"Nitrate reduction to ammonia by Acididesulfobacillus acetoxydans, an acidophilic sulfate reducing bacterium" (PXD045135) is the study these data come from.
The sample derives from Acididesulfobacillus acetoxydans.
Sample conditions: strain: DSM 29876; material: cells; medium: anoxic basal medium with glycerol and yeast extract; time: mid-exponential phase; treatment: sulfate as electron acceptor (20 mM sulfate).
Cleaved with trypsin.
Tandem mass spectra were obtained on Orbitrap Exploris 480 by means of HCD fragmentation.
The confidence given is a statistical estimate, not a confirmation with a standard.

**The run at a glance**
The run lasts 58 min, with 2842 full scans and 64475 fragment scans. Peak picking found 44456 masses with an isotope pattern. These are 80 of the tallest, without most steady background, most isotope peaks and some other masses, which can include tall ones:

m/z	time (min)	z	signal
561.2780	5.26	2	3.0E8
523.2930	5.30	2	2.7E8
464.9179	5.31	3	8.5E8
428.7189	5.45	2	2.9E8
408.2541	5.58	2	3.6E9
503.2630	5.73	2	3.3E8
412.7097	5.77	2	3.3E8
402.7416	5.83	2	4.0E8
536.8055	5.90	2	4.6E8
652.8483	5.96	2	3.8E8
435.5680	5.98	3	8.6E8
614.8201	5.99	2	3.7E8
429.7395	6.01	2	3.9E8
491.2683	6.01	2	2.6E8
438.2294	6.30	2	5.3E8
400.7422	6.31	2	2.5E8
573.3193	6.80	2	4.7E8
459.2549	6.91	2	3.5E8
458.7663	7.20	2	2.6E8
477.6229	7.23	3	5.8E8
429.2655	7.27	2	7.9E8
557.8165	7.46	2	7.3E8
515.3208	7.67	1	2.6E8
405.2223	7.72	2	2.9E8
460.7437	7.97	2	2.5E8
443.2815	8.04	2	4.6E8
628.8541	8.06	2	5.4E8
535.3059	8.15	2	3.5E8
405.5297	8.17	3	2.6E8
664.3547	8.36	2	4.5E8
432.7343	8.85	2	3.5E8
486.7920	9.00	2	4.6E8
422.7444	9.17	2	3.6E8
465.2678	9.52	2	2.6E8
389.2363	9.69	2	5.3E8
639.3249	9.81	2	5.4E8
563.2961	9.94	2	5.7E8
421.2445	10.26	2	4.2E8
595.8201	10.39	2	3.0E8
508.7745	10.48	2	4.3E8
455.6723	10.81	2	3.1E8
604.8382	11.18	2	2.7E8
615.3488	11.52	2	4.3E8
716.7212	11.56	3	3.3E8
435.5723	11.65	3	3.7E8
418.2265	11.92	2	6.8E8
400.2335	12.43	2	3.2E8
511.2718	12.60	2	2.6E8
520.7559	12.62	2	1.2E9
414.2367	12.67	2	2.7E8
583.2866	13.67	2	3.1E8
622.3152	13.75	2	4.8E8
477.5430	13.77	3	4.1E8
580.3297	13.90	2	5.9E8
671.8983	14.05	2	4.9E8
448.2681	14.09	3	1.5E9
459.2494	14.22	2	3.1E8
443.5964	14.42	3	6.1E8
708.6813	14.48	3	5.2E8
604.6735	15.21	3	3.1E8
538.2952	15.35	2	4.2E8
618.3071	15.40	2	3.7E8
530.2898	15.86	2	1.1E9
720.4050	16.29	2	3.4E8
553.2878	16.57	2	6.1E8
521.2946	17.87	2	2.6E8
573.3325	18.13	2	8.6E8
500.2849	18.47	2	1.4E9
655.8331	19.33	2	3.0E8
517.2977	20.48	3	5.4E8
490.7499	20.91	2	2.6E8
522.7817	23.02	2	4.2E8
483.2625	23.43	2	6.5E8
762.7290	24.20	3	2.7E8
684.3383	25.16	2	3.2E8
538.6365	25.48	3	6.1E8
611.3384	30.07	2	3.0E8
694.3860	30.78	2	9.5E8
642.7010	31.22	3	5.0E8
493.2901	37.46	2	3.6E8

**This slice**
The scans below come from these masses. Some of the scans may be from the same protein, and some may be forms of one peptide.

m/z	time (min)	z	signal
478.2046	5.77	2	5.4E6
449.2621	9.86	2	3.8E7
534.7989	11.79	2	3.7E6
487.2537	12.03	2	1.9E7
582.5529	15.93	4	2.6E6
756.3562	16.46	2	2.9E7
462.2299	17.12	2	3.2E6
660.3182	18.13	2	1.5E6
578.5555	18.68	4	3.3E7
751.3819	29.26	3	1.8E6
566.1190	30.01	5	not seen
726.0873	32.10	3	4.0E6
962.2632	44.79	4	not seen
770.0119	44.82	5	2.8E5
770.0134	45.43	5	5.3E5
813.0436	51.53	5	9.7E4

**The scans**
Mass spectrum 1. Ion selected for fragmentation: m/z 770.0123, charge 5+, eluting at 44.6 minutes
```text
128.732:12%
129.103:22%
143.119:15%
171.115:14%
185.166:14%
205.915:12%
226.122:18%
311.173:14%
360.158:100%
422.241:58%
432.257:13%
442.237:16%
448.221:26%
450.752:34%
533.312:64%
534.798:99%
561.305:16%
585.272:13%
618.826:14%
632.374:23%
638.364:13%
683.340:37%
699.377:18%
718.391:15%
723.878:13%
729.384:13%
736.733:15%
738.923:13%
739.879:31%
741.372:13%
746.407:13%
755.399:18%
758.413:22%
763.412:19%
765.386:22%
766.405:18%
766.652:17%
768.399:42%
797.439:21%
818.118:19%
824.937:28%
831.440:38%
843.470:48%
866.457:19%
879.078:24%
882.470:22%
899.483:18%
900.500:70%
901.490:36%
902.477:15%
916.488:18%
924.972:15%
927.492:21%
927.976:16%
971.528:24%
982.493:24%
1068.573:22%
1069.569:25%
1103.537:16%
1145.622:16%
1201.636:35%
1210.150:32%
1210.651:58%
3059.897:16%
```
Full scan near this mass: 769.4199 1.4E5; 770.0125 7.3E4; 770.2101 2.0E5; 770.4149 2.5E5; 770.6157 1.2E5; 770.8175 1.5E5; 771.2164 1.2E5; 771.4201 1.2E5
What it could be: {"GLSGKDAEHILDEIGITVNKNTIPFDPAGPNVTSGIR": "very high, 99%"}
Protein: Serine hydroxymethyltransferase (glyA, A0A8S0W6D0)
Fragment matches: 432.26 = y4, 533.31 = y5, 632.37 = y6, 746.41 = y7, 843.47 = y8, 422.24 = y8^2, 900.50 = y9, 450.75 = y9^2, 971.53 = y10, 1068.57 = y11, 534.80 = y11^2, 171.12 = b2, 448.22 = b9^2, 561.31 = b11^2, 618.83 = b12^2, 683.34 = b13^2, 739.88 = b14^2, 768.40 = b15^2, 824.94 = b16^2, 924.97 = b18^2, 1210.15 = b23^2, 729.38 = y7-NH3, 882.47 = y9-H2O, 442.24 = y9-NH3^2, 866.46 = b17-H2O^2, 916.49 = b18-NH3^2, 1201.64 = b23-NH3^2, 143.12 = a2, 766.41 = parent-H2O^5, 226.12 = int(PAG), 311.17 = int(PNV), 360.16 = int(PFD), 585.27 = int(PFDPAG), 1069.57 = y11 13C, 1210.65 = b23^2 13C

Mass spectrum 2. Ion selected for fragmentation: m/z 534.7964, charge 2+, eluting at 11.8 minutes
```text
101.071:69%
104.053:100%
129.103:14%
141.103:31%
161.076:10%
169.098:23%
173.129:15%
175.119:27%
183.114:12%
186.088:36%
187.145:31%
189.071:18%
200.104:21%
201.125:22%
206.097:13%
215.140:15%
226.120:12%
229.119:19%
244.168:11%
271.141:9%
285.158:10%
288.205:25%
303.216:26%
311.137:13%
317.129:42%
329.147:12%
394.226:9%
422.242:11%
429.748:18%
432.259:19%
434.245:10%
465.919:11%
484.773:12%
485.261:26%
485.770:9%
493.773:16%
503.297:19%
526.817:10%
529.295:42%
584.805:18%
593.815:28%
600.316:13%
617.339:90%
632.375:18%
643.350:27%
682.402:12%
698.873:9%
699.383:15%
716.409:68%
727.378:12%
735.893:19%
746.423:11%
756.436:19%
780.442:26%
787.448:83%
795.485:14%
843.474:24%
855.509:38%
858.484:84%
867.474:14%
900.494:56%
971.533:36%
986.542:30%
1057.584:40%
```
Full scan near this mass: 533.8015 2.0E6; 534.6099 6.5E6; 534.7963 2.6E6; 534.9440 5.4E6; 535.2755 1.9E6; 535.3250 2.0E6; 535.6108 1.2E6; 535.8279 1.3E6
Against scan 1, the neutral mass is about 2777.45 Da lighter. Shared peaks include that scan's y4, y6, y7, y8, y8^2, y9 and y10.
What it could be: {"PAGPNVTSGIR": "very high, 99%"}
Protein: Serine hydroxymethyltransferase (glyA, A0A8S0W6D0)
Fragment matches: 175.12 = y1, 288.21 = y2, 432.26 = y4, 632.38 = y6, 746.42 = y7, 843.47 = y8, 422.24 = y8^2, 900.49 = y9, 971.53 = y10, 169.10 = b2, 226.12 = b3, 141.10 = a2

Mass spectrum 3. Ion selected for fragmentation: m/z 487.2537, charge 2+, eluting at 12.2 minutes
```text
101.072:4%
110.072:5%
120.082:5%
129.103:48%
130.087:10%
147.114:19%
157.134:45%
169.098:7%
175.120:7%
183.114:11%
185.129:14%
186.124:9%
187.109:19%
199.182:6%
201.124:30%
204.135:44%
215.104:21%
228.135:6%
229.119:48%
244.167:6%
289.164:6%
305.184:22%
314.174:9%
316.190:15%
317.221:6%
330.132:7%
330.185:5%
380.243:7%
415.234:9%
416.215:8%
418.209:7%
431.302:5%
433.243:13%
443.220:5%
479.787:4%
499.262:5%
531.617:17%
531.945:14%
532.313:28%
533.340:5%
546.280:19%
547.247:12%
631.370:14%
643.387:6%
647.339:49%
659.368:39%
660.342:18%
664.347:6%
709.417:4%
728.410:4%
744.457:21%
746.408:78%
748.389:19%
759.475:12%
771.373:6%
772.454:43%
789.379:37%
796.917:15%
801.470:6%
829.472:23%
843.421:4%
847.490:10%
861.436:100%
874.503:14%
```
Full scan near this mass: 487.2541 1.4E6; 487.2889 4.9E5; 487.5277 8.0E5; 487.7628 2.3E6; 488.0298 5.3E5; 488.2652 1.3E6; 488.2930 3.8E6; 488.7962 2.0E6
What it could be: {"AIELEENR": "high, 90%"}
Protein: Serine hydroxymethyltransferase (glyA, A0A8S0W6D0)
Fragment matches: 175.12 = y1, 289.16 = y2, 418.21 = y3, 547.25 = y4, 660.34 = y5, 789.38 = y6, 185.13 = b2, 314.17 = b3, 771.37 = y6-H2O, 443.22 = y7-NH3^2, 157.13 = a2

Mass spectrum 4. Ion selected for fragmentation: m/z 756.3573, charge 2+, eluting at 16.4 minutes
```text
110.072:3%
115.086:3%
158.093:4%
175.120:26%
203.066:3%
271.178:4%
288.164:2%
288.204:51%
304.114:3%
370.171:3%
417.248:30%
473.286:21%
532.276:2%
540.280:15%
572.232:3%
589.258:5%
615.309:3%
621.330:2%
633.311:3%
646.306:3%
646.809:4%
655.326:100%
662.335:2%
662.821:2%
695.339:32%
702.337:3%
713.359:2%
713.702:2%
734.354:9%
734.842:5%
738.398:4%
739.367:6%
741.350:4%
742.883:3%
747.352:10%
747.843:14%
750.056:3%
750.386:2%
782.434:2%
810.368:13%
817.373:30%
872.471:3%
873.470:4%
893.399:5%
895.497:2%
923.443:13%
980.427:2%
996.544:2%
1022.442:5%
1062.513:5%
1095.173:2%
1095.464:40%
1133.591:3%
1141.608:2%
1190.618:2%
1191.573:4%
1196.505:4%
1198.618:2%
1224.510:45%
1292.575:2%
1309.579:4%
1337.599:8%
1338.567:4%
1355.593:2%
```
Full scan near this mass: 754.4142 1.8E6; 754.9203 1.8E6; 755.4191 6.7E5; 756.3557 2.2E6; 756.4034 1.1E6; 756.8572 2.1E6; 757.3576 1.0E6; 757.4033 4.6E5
What it could be: {"SDTERIDYDEIR": "very high, 99%"}
Protein: Serine hydroxymethyltransferase (glyA, A0A8S0W6D0)
Fragment matches: 175.12 = y1, 288.20 = y2, 417.25 = y3, 532.28 = y4, 695.34 = y5, 810.37 = y6, 923.44 = y7, 540.28 = y8^2, 655.33 = y10^2, 203.07 = b2, 304.11 = b3, 589.26 = b5, 702.34 = b6, 817.37 = b7, 980.43 = b8, 1095.46 = b9, 1224.51 = b10, 1337.60 = b11, 158.09 = y1-NH3, 271.18 = y2-NH3, 1191.57 = y9-NH3, 646.81 = y10-NH3^2, 572.23 = b5-NH3, 1196.51 = a10, 747.35 = parent-H2O^2, 747.84 = parent-NH3^2

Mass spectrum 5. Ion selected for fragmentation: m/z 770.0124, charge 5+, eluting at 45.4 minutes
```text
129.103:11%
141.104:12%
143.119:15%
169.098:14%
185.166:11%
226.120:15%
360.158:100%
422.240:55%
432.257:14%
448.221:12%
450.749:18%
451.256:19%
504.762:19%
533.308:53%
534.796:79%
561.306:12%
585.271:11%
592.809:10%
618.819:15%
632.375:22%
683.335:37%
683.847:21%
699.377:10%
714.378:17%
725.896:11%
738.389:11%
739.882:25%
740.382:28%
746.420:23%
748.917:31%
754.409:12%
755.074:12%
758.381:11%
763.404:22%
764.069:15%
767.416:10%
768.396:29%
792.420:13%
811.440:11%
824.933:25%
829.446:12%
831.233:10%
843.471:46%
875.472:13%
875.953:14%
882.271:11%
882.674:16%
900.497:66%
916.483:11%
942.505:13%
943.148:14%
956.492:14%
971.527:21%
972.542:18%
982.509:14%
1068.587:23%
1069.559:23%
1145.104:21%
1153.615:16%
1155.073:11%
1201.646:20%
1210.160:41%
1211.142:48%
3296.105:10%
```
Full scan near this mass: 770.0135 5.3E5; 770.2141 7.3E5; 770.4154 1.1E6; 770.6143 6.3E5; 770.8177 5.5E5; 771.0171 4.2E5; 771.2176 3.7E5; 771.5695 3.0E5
Same precursor as scan 1. Recurring here: that scan's y7, y8, y8^2, y9, y9^2, y10, y11 and y11^2.
What it could be: {"GLSGKDAEHILDEIGITVNKNTIPFDPAGPNVTSGIR": "very high, 99%"}
Protein: Serine hydroxymethyltransferase (glyA, A0A8S0W6D0)
Fragment matches: 432.26 = y4, 533.31 = y5, 632.38 = y6, 746.42 = y7, 843.47 = y8, 422.24 = y8^2, 900.50 = y9, 450.75 = y9^2, 971.53 = y10, 1068.59 = y11, 534.80 = y11^2, 714.38 = y14^2, 942.51 = y18^2, 758.38 = b8, 448.22 = b9^2, 504.76 = b10^2, 561.31 = b11^2, 618.82 = b12^2, 683.34 = b13^2, 739.88 = b14^2, 768.40 = b15^2, 824.93 = b16^2, 875.47 = b17^2, 1153.62 = b22^2, 1210.16 = b23^2, 916.48 = b18-NH3^2, 1145.10 = b22-NH3^2, 1201.65 = b23-NH3^2, 143.12 = a2, 141.10 = int(PA-CO), 169.10 = int(PA), 226.12 = int(PAG), 360.16 = int(PFD), 585.27 = int(PFDPAG), 740.38 = b14^2 13C

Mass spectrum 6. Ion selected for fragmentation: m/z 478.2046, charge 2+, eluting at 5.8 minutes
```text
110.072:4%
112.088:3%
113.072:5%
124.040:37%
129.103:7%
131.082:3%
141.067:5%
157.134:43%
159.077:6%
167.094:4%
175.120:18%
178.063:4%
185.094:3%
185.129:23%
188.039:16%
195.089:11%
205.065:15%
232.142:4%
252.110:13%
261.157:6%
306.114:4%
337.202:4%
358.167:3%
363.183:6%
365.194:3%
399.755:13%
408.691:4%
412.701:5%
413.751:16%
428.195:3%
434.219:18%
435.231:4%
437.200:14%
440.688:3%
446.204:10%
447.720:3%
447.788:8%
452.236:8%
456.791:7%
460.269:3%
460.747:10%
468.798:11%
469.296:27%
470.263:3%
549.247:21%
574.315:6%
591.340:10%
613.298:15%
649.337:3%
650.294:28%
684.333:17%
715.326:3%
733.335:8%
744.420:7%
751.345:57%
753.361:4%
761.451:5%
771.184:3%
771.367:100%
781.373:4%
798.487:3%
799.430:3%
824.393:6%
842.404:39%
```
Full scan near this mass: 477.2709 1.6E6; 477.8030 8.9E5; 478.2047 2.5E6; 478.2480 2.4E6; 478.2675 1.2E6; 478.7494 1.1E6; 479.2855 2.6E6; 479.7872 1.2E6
What it could be: {"GM[+15.9949]TTDAMGR": "very high, 99%"}
Protein: Serine hydroxymethyltransferase (glyA, A0A8S0W6D0)
Fragment matches: 175.12 = y1, 232.14 = y2, 363.18 = y3, 434.22 = y4, 549.25 = y5, 650.29 = y6, 751.35 = y7, 205.07 = b2, 306.11 = b3, 733.34 = y7-H2O, 440.69 = y8-H2O^2, 141.07 = b2-CH4SO, 446.20 = parent-CH4SO^2, 112.09 = immonium R-NH3

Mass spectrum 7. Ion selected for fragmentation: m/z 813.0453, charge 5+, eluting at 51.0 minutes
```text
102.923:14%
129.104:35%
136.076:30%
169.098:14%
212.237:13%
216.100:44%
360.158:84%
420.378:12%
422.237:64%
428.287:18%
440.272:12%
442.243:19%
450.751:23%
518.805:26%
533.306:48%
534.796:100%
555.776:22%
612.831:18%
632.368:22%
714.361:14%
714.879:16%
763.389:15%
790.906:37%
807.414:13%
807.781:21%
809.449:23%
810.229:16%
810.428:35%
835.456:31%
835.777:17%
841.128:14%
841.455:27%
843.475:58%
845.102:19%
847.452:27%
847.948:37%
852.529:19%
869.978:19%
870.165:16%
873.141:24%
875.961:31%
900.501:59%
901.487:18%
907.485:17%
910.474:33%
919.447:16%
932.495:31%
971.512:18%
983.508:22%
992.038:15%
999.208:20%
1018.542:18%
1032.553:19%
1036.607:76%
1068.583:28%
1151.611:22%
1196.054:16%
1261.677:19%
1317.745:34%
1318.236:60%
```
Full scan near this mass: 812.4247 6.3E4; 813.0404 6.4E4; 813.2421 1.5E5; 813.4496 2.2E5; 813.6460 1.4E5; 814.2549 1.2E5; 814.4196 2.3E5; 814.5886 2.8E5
Compared with scan 5, the neutral mass is about 215.16 Da heavier. Recurring here: that scan's y8, y8^2, y9, y9^2, y10, y11, y11^2 and y14^2. Moved by the same mass, divided by the ion's charge: that scan's b13^2 to 790.91 (b15^2 here), b14^2 to 847.45 (b16^2 here), b15^2 to 875.96 (b17^2 here), b16^2 to 932.50 (b18^2 here).
What it could be: {"SKGLSGKDAEHILDEIGITVNKNTIPFDPAGPNVTSGIR": "high, 90%"}
Protein: Serine hydroxymethyltransferase (glyA, A0A8S0W6D0)
Fragment matches: 533.31 = y5, 632.37 = y6, 843.48 = y8, 422.24 = y8^2, 900.50 = y9, 450.75 = y9^2, 971.51 = y10, 1068.58 = y11, 534.80 = y11^2, 714.36 = y14^2, 555.78 = b11^2, 790.91 = b15^2, 847.45 = b16^2, 875.96 = b17^2, 932.50 = b18^2, 1032.55 = b20^2, 841.13 = b24^3, 442.24 = y9-NH3^2, 360.16 = int(PFD), 847.95 = b16^2 13C

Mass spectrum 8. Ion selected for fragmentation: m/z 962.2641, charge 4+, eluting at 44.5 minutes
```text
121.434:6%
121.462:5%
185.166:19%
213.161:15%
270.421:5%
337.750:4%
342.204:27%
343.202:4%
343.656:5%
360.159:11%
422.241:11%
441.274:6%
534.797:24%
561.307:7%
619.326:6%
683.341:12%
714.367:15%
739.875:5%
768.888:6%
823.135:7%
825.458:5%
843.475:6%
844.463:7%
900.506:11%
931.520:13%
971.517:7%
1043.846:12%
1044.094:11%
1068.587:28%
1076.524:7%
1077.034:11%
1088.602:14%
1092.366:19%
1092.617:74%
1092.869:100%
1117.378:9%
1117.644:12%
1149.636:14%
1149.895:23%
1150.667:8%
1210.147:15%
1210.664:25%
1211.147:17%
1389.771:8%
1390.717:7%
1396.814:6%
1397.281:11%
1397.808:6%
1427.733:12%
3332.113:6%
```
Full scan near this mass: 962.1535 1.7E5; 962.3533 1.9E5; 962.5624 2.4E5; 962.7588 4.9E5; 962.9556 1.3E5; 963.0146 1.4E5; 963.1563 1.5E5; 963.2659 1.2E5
The same neutral mass as scan 5, in a different charge state. Recurring here: scan 5's b23^2, y8, y8^2, y9, y10, y11, y11^2 and y14^2.
What it could be: {"GLSGKDAEHILDEIGITVNKNTIPFDPAGPNVTSGIR": "low, 60%"}
Protein: Serine hydroxymethyltransferase (glyA, A0A8S0W6D0), if the peptide is right
Fragment matches: 843.48 = y8, 422.24 = y8^2, 900.51 = y9, 971.52 = y10, 1068.59 = y11, 534.80 = y11^2, 1427.73 = y14, 714.37 = y14^2, 561.31 = b11^2, 683.34 = b13^2, 739.88 = b14^2, 1210.15 = b23^2, 825.46 = y8-H2O, 342.20 = int(ILD), 360.16 = int(PFD)

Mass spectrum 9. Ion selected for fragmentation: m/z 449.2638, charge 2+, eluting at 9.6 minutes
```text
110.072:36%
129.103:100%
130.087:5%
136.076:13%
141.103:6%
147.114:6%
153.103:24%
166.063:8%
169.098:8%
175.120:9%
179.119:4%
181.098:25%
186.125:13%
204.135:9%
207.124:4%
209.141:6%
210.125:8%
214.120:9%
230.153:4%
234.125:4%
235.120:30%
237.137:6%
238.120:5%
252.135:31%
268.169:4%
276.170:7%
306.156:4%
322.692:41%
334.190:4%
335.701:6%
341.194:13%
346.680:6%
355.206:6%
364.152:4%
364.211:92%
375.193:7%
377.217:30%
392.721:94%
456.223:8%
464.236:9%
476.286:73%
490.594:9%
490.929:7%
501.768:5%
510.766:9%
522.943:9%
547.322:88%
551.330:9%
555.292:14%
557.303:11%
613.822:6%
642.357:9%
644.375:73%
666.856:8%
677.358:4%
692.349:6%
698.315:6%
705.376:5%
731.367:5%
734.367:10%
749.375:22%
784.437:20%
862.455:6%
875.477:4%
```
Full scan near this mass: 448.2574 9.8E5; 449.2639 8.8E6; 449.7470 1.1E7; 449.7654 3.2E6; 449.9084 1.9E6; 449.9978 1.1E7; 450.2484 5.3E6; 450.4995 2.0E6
What it could be: {"LGT[-18.0106]PAVTTR": "moderate, 75%"}
Protein: Serine hydroxymethyltransferase (glyA, A0A8S0W6D0), if the peptide is right
Fragment matches: 175.12 = y1, 276.17 = y2, 377.22 = y3, 476.29 = y4, 547.32 = y5, 644.38 = y6, 322.69 = y6^2, 364.21 = y7^2, 784.44 = y8, 392.72 = y8^2, 355.21 = y7-H2O^2, 153.10 = b2-H2O, 141.10 = int(PA-CO), 169.10 = int(PA), 181.10 = int(T[-18.0106]P), 234.13 = int(T[-18.0106]PA-H2O), 238.12 = int(GT[-18.0106]P), 252.14 = int(T[-18.0106]PA), 268.17 = int(PAV)

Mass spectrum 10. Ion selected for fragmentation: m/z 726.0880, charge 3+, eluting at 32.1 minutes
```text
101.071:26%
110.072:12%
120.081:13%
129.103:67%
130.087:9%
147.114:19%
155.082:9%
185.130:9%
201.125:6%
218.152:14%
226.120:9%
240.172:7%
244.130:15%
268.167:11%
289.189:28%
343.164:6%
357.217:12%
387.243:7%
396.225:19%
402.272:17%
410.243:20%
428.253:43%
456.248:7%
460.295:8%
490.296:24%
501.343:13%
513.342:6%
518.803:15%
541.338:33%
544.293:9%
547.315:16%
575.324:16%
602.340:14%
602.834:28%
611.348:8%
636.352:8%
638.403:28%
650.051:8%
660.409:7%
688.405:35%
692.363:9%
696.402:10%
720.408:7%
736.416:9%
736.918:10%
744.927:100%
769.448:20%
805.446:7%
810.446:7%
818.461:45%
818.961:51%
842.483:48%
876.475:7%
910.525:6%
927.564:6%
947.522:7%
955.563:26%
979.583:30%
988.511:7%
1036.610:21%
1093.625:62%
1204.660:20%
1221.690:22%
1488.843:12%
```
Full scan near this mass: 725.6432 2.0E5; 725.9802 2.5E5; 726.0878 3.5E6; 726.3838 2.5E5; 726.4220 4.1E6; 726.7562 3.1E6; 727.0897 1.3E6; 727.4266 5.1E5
What it could be: {"IDKAIFPGIQGGPLMHVIAAK": "very high, 99%"}
Protein: Serine hydroxymethyltransferase (glyA, A0A8S0W6D0)
Fragment matches: 147.11 = y1, 218.15 = y2, 289.19 = y3, 402.27 = y4, 501.34 = y5, 638.40 = y6, 769.45 = y7, 979.58 = y9, 490.30 = y9^2, 1036.61 = y10, 518.80 = y10^2, 1093.63 = y11, 547.32 = y11^2, 1221.69 = y12, 611.35 = y12^2, 696.40 = y14^2, 1488.84 = y15, 744.93 = y15^2, 818.46 = y16^2, 910.53 = y18^2, 650.05 = y19^3, 357.22 = b3, 428.25 = b4, 541.34 = b5, 688.41 = b6, 842.48 = b8, 955.56 = b9, 129.10 = y1-H2O, 130.09 = y1-NH3, 1204.66 = y12-NH3, 602.83 = y12-NH3^2, 736.42 = y15-NH3^2, 410.24 = b4-H2O, 201.13 = a2, 513.34 = a5, 660.41 = a6, 720.41 = parent-NH3^3, 155.08 = int(PG), 185.13 = int(AI), 244.13 = int(DK), 268.17 = int(PGI), 396.23 = int(PGIQ), 460.30 = int(KAIF), 101.07 = immonium Q, 110.07 = immonium H, 120.08 = immonium F, 736.92 = y15-NH3^2 13C, 818.96 = y16^2 13C

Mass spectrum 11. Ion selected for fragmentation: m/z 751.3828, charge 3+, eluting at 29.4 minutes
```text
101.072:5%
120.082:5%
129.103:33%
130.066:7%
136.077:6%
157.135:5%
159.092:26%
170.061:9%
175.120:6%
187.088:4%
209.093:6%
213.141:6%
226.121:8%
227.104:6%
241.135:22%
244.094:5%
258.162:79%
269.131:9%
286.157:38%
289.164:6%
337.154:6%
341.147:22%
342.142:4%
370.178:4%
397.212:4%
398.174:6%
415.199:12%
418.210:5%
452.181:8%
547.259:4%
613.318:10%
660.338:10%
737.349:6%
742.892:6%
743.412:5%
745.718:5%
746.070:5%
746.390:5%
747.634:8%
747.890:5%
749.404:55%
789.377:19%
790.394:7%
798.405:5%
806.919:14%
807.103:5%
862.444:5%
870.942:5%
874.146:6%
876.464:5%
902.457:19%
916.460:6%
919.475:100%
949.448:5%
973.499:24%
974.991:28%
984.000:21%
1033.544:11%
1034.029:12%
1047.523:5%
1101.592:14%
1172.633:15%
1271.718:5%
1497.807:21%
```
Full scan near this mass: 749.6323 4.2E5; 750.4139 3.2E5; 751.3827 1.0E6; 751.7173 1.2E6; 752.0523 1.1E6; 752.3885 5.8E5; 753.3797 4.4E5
Relative to scan 3, this peptide measures about 1278.63 Da heavier. Shared peaks include that scan's y1, y2, y3, y4, y5 and y6.
What it could be: {"WVEPQDPEVAKAIELEENR": "very high, 99%"}
Protein: Serine hydroxymethyltransferase (glyA, A0A8S0W6D0)
Fragment matches: 175.12 = y1, 289.16 = y2, 418.21 = y3, 547.26 = y4, 660.34 = y5, 789.38 = y6, 902.46 = y7, 973.50 = y8, 1101.59 = y9, 1172.63 = y10, 1271.72 = y11, 1497.81 = y13, 749.40 = y13^2, 806.92 = y14^2, 870.94 = y15^2, 919.48 = y16^2, 613.32 = y16^3, 984.00 = y17^2, 1033.54 = y18^2, 286.16 = b2, 415.20 = b3, 798.41 = y14-NH3^2, 862.44 = y15-NH3^2, 974.99 = y17-H2O^2, 258.16 = a2, 745.72 = parent-NH3^3, 209.09 = int(EP-H2O), 226.12 = int(PQ), 227.10 = int(EP), 244.09 = int(QD), 341.15 = int(PQD), 397.21 = int(PEVA), 101.07 = immonium Q, 159.09 = immonium W

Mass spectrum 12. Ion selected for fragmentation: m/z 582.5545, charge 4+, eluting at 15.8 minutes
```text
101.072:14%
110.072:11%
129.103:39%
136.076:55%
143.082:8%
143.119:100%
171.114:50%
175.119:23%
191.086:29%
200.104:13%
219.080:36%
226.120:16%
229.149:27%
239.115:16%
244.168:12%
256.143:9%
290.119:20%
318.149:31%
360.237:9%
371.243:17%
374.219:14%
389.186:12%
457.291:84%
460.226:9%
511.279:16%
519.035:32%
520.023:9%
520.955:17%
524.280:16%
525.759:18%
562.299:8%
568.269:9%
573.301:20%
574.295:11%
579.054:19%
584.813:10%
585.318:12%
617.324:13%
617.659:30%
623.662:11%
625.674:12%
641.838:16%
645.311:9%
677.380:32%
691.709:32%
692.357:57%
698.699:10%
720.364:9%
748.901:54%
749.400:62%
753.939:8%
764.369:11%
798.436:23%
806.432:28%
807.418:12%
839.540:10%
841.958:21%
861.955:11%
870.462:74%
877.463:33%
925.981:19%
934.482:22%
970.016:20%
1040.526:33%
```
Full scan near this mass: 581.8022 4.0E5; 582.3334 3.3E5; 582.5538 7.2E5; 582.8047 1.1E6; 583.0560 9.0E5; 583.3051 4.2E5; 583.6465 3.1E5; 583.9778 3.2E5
What it could be: {"AVM[+15.9949]AAQGSVLTNKYAEGYPGKR": "very high, 99%"}
Protein: Serine hydroxymethyltransferase (glyA, A0A8S0W6D0)
Fragment matches: 175.12 = y1, 360.24 = y3, 457.29 = y4, 229.15 = y4^2, 677.38 = y6, 806.43 = y7, 877.46 = y8, 1040.53 = y9, 584.81 = y10^2, 641.84 = y11^2, 692.36 = y12^2, 748.90 = y13^2, 798.44 = y14^2, 841.96 = y15^2, 870.46 = y16^2, 934.48 = y17^2, 970.02 = y18^2, 171.11 = b2, 318.15 = b3, 389.19 = b4, 460.23 = b5, 645.31 = b7, 861.96 = y16-NH3^2, 925.98 = y17-NH3^2, 143.12 = a2, 143.08 = int(AA), 191.09 = int(M[+15.9949]A-CO), 200.10 = int(AQ), 219.08 = int(M[+15.9949]A), 290.12 = int(M[+15.9949]AA), 101.07 = immonium Q, 136.08 = immonium Y, 585.32 = y10^2 13C, 749.40 = y13^2 13C

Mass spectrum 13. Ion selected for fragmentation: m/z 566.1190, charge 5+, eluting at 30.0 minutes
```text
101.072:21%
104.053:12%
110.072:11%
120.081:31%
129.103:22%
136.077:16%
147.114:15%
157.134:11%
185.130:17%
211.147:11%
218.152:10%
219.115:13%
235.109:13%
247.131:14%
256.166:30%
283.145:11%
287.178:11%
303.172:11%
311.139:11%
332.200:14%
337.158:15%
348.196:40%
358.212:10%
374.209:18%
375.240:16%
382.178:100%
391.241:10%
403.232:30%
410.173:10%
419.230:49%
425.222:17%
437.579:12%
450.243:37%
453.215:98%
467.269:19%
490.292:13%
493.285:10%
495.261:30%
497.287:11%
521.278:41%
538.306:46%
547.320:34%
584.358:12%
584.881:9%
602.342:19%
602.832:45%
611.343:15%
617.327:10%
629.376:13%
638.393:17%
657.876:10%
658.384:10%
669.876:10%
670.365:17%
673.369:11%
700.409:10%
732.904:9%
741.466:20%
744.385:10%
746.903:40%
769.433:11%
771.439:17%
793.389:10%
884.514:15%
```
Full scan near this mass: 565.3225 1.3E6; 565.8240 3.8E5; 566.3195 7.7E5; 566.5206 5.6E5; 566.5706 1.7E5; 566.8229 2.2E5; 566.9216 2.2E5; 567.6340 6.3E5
Compared with scan 10, the neutral mass is about 650.32 Da heavier. Recurring here: that scan's y1, y2, y6, y7, y9^2, y11^2 and y12^2.
What it could be: {"ADHAQKIDKAIFPGIQGGPLMHVIAAK": "high, 90%"}
Protein: Serine hydroxymethyltransferase (glyA, A0A8S0W6D0)
Fragment matches: 147.11 = y1, 218.15 = y2, 638.39 = y6, 769.43 = y7, 490.29 = y9^2, 547.32 = y11^2, 611.34 = y12^2, 746.90 = b14^2, 129.10 = y1-H2O, 602.83 = y12-NH3^2, 495.26 = b9-H2O^2, 256.17 = int(IAA), 332.20 = int(AIF), 358.21 = int(IFP), 101.07 = immonium Q, 104.05 = immonium M, 110.07 = immonium H, 120.08 = immonium F

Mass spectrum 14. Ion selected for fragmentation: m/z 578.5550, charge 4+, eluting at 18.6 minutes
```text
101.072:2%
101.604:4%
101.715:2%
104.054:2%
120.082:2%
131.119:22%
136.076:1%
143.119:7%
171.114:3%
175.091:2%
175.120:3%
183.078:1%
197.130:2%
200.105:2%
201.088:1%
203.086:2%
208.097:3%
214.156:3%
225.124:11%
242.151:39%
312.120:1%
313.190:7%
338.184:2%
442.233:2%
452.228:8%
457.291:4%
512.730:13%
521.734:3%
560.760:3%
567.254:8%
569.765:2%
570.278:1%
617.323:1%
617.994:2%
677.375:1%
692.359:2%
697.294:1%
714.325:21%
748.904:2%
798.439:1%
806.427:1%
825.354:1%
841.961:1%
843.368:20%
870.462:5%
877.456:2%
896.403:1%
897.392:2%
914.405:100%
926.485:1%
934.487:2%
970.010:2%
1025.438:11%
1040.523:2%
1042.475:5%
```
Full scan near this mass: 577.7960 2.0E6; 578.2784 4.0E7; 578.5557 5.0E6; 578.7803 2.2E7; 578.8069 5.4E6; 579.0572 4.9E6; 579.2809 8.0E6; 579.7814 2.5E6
Compared with scan 12, the neutral mass is about 16.00 Da lighter. Recurring here: scan 12's y9, y12^2, y13^2, y14^2, y15^2, y16^2, y17^2 and y18^2.
What it could be: {"AVMAAQGSVLTNKYAEGYPGKR": "high, 90%"}
Protein: Serine hydroxymethyltransferase (glyA, A0A8S0W6D0)
Fragment matches: 175.12 = y1, 457.29 = y4, 677.38 = y6, 806.43 = y7, 877.46 = y8, 1040.52 = y9, 692.36 = y12^2, 748.90 = y13^2, 798.44 = y14^2, 841.96 = y15^2, 870.46 = y16^2, 934.49 = y17^2, 970.01 = y18^2, 171.11 = b2, 143.12 = a2, 101.07 = immonium Q, 104.05 = immonium M, 136.08 = immonium Y
Probably co-isolated: LQAEFDNYR, charge 2, m/z 578.28; its peaks: 242.15 = b2, 313.19 = b3, 338.18 = y2, 442.23 = b4, 452.23 = y3, 567.25 = y4, 714.33 = y5, 843.37 = y6, 914.41 = y7

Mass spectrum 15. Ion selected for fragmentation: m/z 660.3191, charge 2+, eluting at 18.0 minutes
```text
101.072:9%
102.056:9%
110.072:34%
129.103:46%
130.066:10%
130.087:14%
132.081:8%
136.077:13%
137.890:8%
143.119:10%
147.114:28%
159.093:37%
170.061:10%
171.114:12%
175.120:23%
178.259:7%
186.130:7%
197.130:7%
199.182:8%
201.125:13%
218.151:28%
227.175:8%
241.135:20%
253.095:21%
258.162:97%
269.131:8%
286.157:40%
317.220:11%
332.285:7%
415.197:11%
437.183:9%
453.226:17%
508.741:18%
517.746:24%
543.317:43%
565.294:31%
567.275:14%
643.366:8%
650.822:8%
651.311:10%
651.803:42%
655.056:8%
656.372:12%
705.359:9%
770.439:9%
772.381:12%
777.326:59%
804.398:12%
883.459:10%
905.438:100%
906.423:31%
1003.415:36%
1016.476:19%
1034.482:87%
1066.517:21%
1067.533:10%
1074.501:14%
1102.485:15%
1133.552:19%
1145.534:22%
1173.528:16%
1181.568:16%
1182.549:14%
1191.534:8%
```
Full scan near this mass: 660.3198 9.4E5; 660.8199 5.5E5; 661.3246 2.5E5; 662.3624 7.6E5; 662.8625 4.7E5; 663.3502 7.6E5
Relative to scan 11, this peptide measures about 932.50 Da lighter. Shared peaks include scan 11's b2 and b3. Moved by the same mass, divided by the ion's charge: that scan's y16^2 to 453.23 (y8^2 here), y17^2 to 517.75 (y9^2 here).
What it could be: {"WVEPQDPEVAK with a sodium ion in place of a proton (+21.982 Da); the site is not settled": "high, 90%"}
Protein: Serine hydroxymethyltransferase (glyA, A0A8S0W6D0)
Fragment matches: 147.11 = y1, 218.15 = y2, 317.22 = y3, 543.32 = y5, 905.44 = y8, 453.23 = y8^2, 1034.48 = y9, 517.75 = y9^2, 1133.55 = y10, 567.28 = y10^2, 286.16 = b2, 415.20 = b3, 777.33 = b6, 1003.42 = b8, 1102.49 = b9, 1173.53 = b10, 129.10 = y1-H2O, 130.09 = y1-NH3, 201.13 = y2-NH3, 1016.48 = y9-H2O, 508.74 = y9-H2O^2, 258.16 = a2, 1145.53 = a10, 651.31 = parent-H2O^2, 651.80 = parent-NH3^2, 143.12 = int(VA-CO), 171.11 = int(VA), 101.07 = immonium Q, 102.06 = immonium E, 159.09 = immonium W

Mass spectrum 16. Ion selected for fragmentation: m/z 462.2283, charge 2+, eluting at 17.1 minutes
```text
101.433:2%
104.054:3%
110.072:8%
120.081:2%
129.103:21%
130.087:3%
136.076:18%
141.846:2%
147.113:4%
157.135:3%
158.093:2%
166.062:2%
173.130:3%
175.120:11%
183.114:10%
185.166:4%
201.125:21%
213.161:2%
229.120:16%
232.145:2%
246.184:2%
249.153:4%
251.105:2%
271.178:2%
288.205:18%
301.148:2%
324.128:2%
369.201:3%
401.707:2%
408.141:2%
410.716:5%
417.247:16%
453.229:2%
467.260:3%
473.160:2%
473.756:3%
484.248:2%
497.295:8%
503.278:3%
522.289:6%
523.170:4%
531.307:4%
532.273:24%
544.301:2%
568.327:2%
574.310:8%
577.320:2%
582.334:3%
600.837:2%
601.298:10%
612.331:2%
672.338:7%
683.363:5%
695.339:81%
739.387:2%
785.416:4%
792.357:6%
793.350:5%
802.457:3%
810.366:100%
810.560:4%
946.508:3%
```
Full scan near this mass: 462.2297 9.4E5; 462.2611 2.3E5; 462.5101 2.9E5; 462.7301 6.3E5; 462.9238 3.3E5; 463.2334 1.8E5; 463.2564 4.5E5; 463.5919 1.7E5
Against scan 4, this peptide measures about 588.26 Da lighter. Shared peaks include that scan's y1, y2, y3, y4, y5 and y6. Shifted by that mass: that scan's b7 to 229.12 (b2 here).
What it could be: {"IDYDEIR": "very high, 99%"}
Protein: Serine hydroxymethyltransferase (glyA, A0A8S0W6D0)
Fragment matches: 175.12 = y1, 288.21 = y2, 417.25 = y3, 532.27 = y4, 695.34 = y5, 810.37 = y6, 229.12 = b2, 158.09 = y1-NH3, 271.18 = y2-NH3, 792.36 = y6-H2O, 793.35 = y6-NH3, 201.13 = a2, 453.23 = parent-H2O^2, 408.14 = int(YDE), 523.17 = int(DYDE), 136.08 = immonium Y
Probably co-isolated: SLREDALKLHADHRGK, charge 4, m/z 462.26; its peaks: 147.11 = y1, 497.30 = y4, 601.30 = b5, 672.34 = b6, 683.36 = y6, 785.42 = b7

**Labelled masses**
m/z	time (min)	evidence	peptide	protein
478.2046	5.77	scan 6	GM[+15.9949]TTDAMGR	glyA
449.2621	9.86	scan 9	LGT[-18.0106]PAVTTR (uncertain)	glyA, if the peptide is right
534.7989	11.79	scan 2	PAGPNVTSGIR	glyA
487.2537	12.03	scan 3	AIELEENR	glyA
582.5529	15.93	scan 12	AVM[+15.9949]AAQGSVLTNKYAEGYPGKR	glyA
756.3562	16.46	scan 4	SDTERIDYDEIR	glyA
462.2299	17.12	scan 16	IDYDEIR	glyA
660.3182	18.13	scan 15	WVEPQDPEVAK and a sodium ion in place of a proton (+21.982 Da), position not fixed by the fragments	glyA
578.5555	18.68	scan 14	AVMAAQGSVLTNKYAEGYPGKR	glyA
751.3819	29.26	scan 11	WVEPQDPEVAKAIELEENR	glyA
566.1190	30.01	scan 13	ADHAQKIDKAIFPGIQGGPLMHVIAAK	glyA
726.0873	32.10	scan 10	IDKAIFPGIQGGPLMHVIAAK	glyA
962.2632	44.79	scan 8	GLSGKDAEHILDEIGITVNKNTIPFDPAGPNVTSGIR (uncertain)	glyA, if the peptide is right
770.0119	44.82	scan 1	GLSGKDAEHILDEIGITVNKNTIPFDPAGPNVTSGIR	glyA
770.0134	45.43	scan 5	GLSGKDAEHILDEIGITVNKNTIPFDPAGPNVTSGIR	glyA
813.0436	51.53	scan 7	SKGLSGKDAEHILDEIGITVNKNTIPFDPAGPNVTSGIR	glyA

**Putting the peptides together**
- Scans 1, 2, 3, 4, 5, 6, 7, 10, 11, 12, 13, 14, 15 and 16: 12 peptides of Serine hydroxymethyltransferase (glyA, A0A8S0W6D0). These scans cover residues 7-25, 42-63, 149-160, 244-270, 323-361 and 371-379 of its 418 residues. Scans 8 and 9 may belong here too.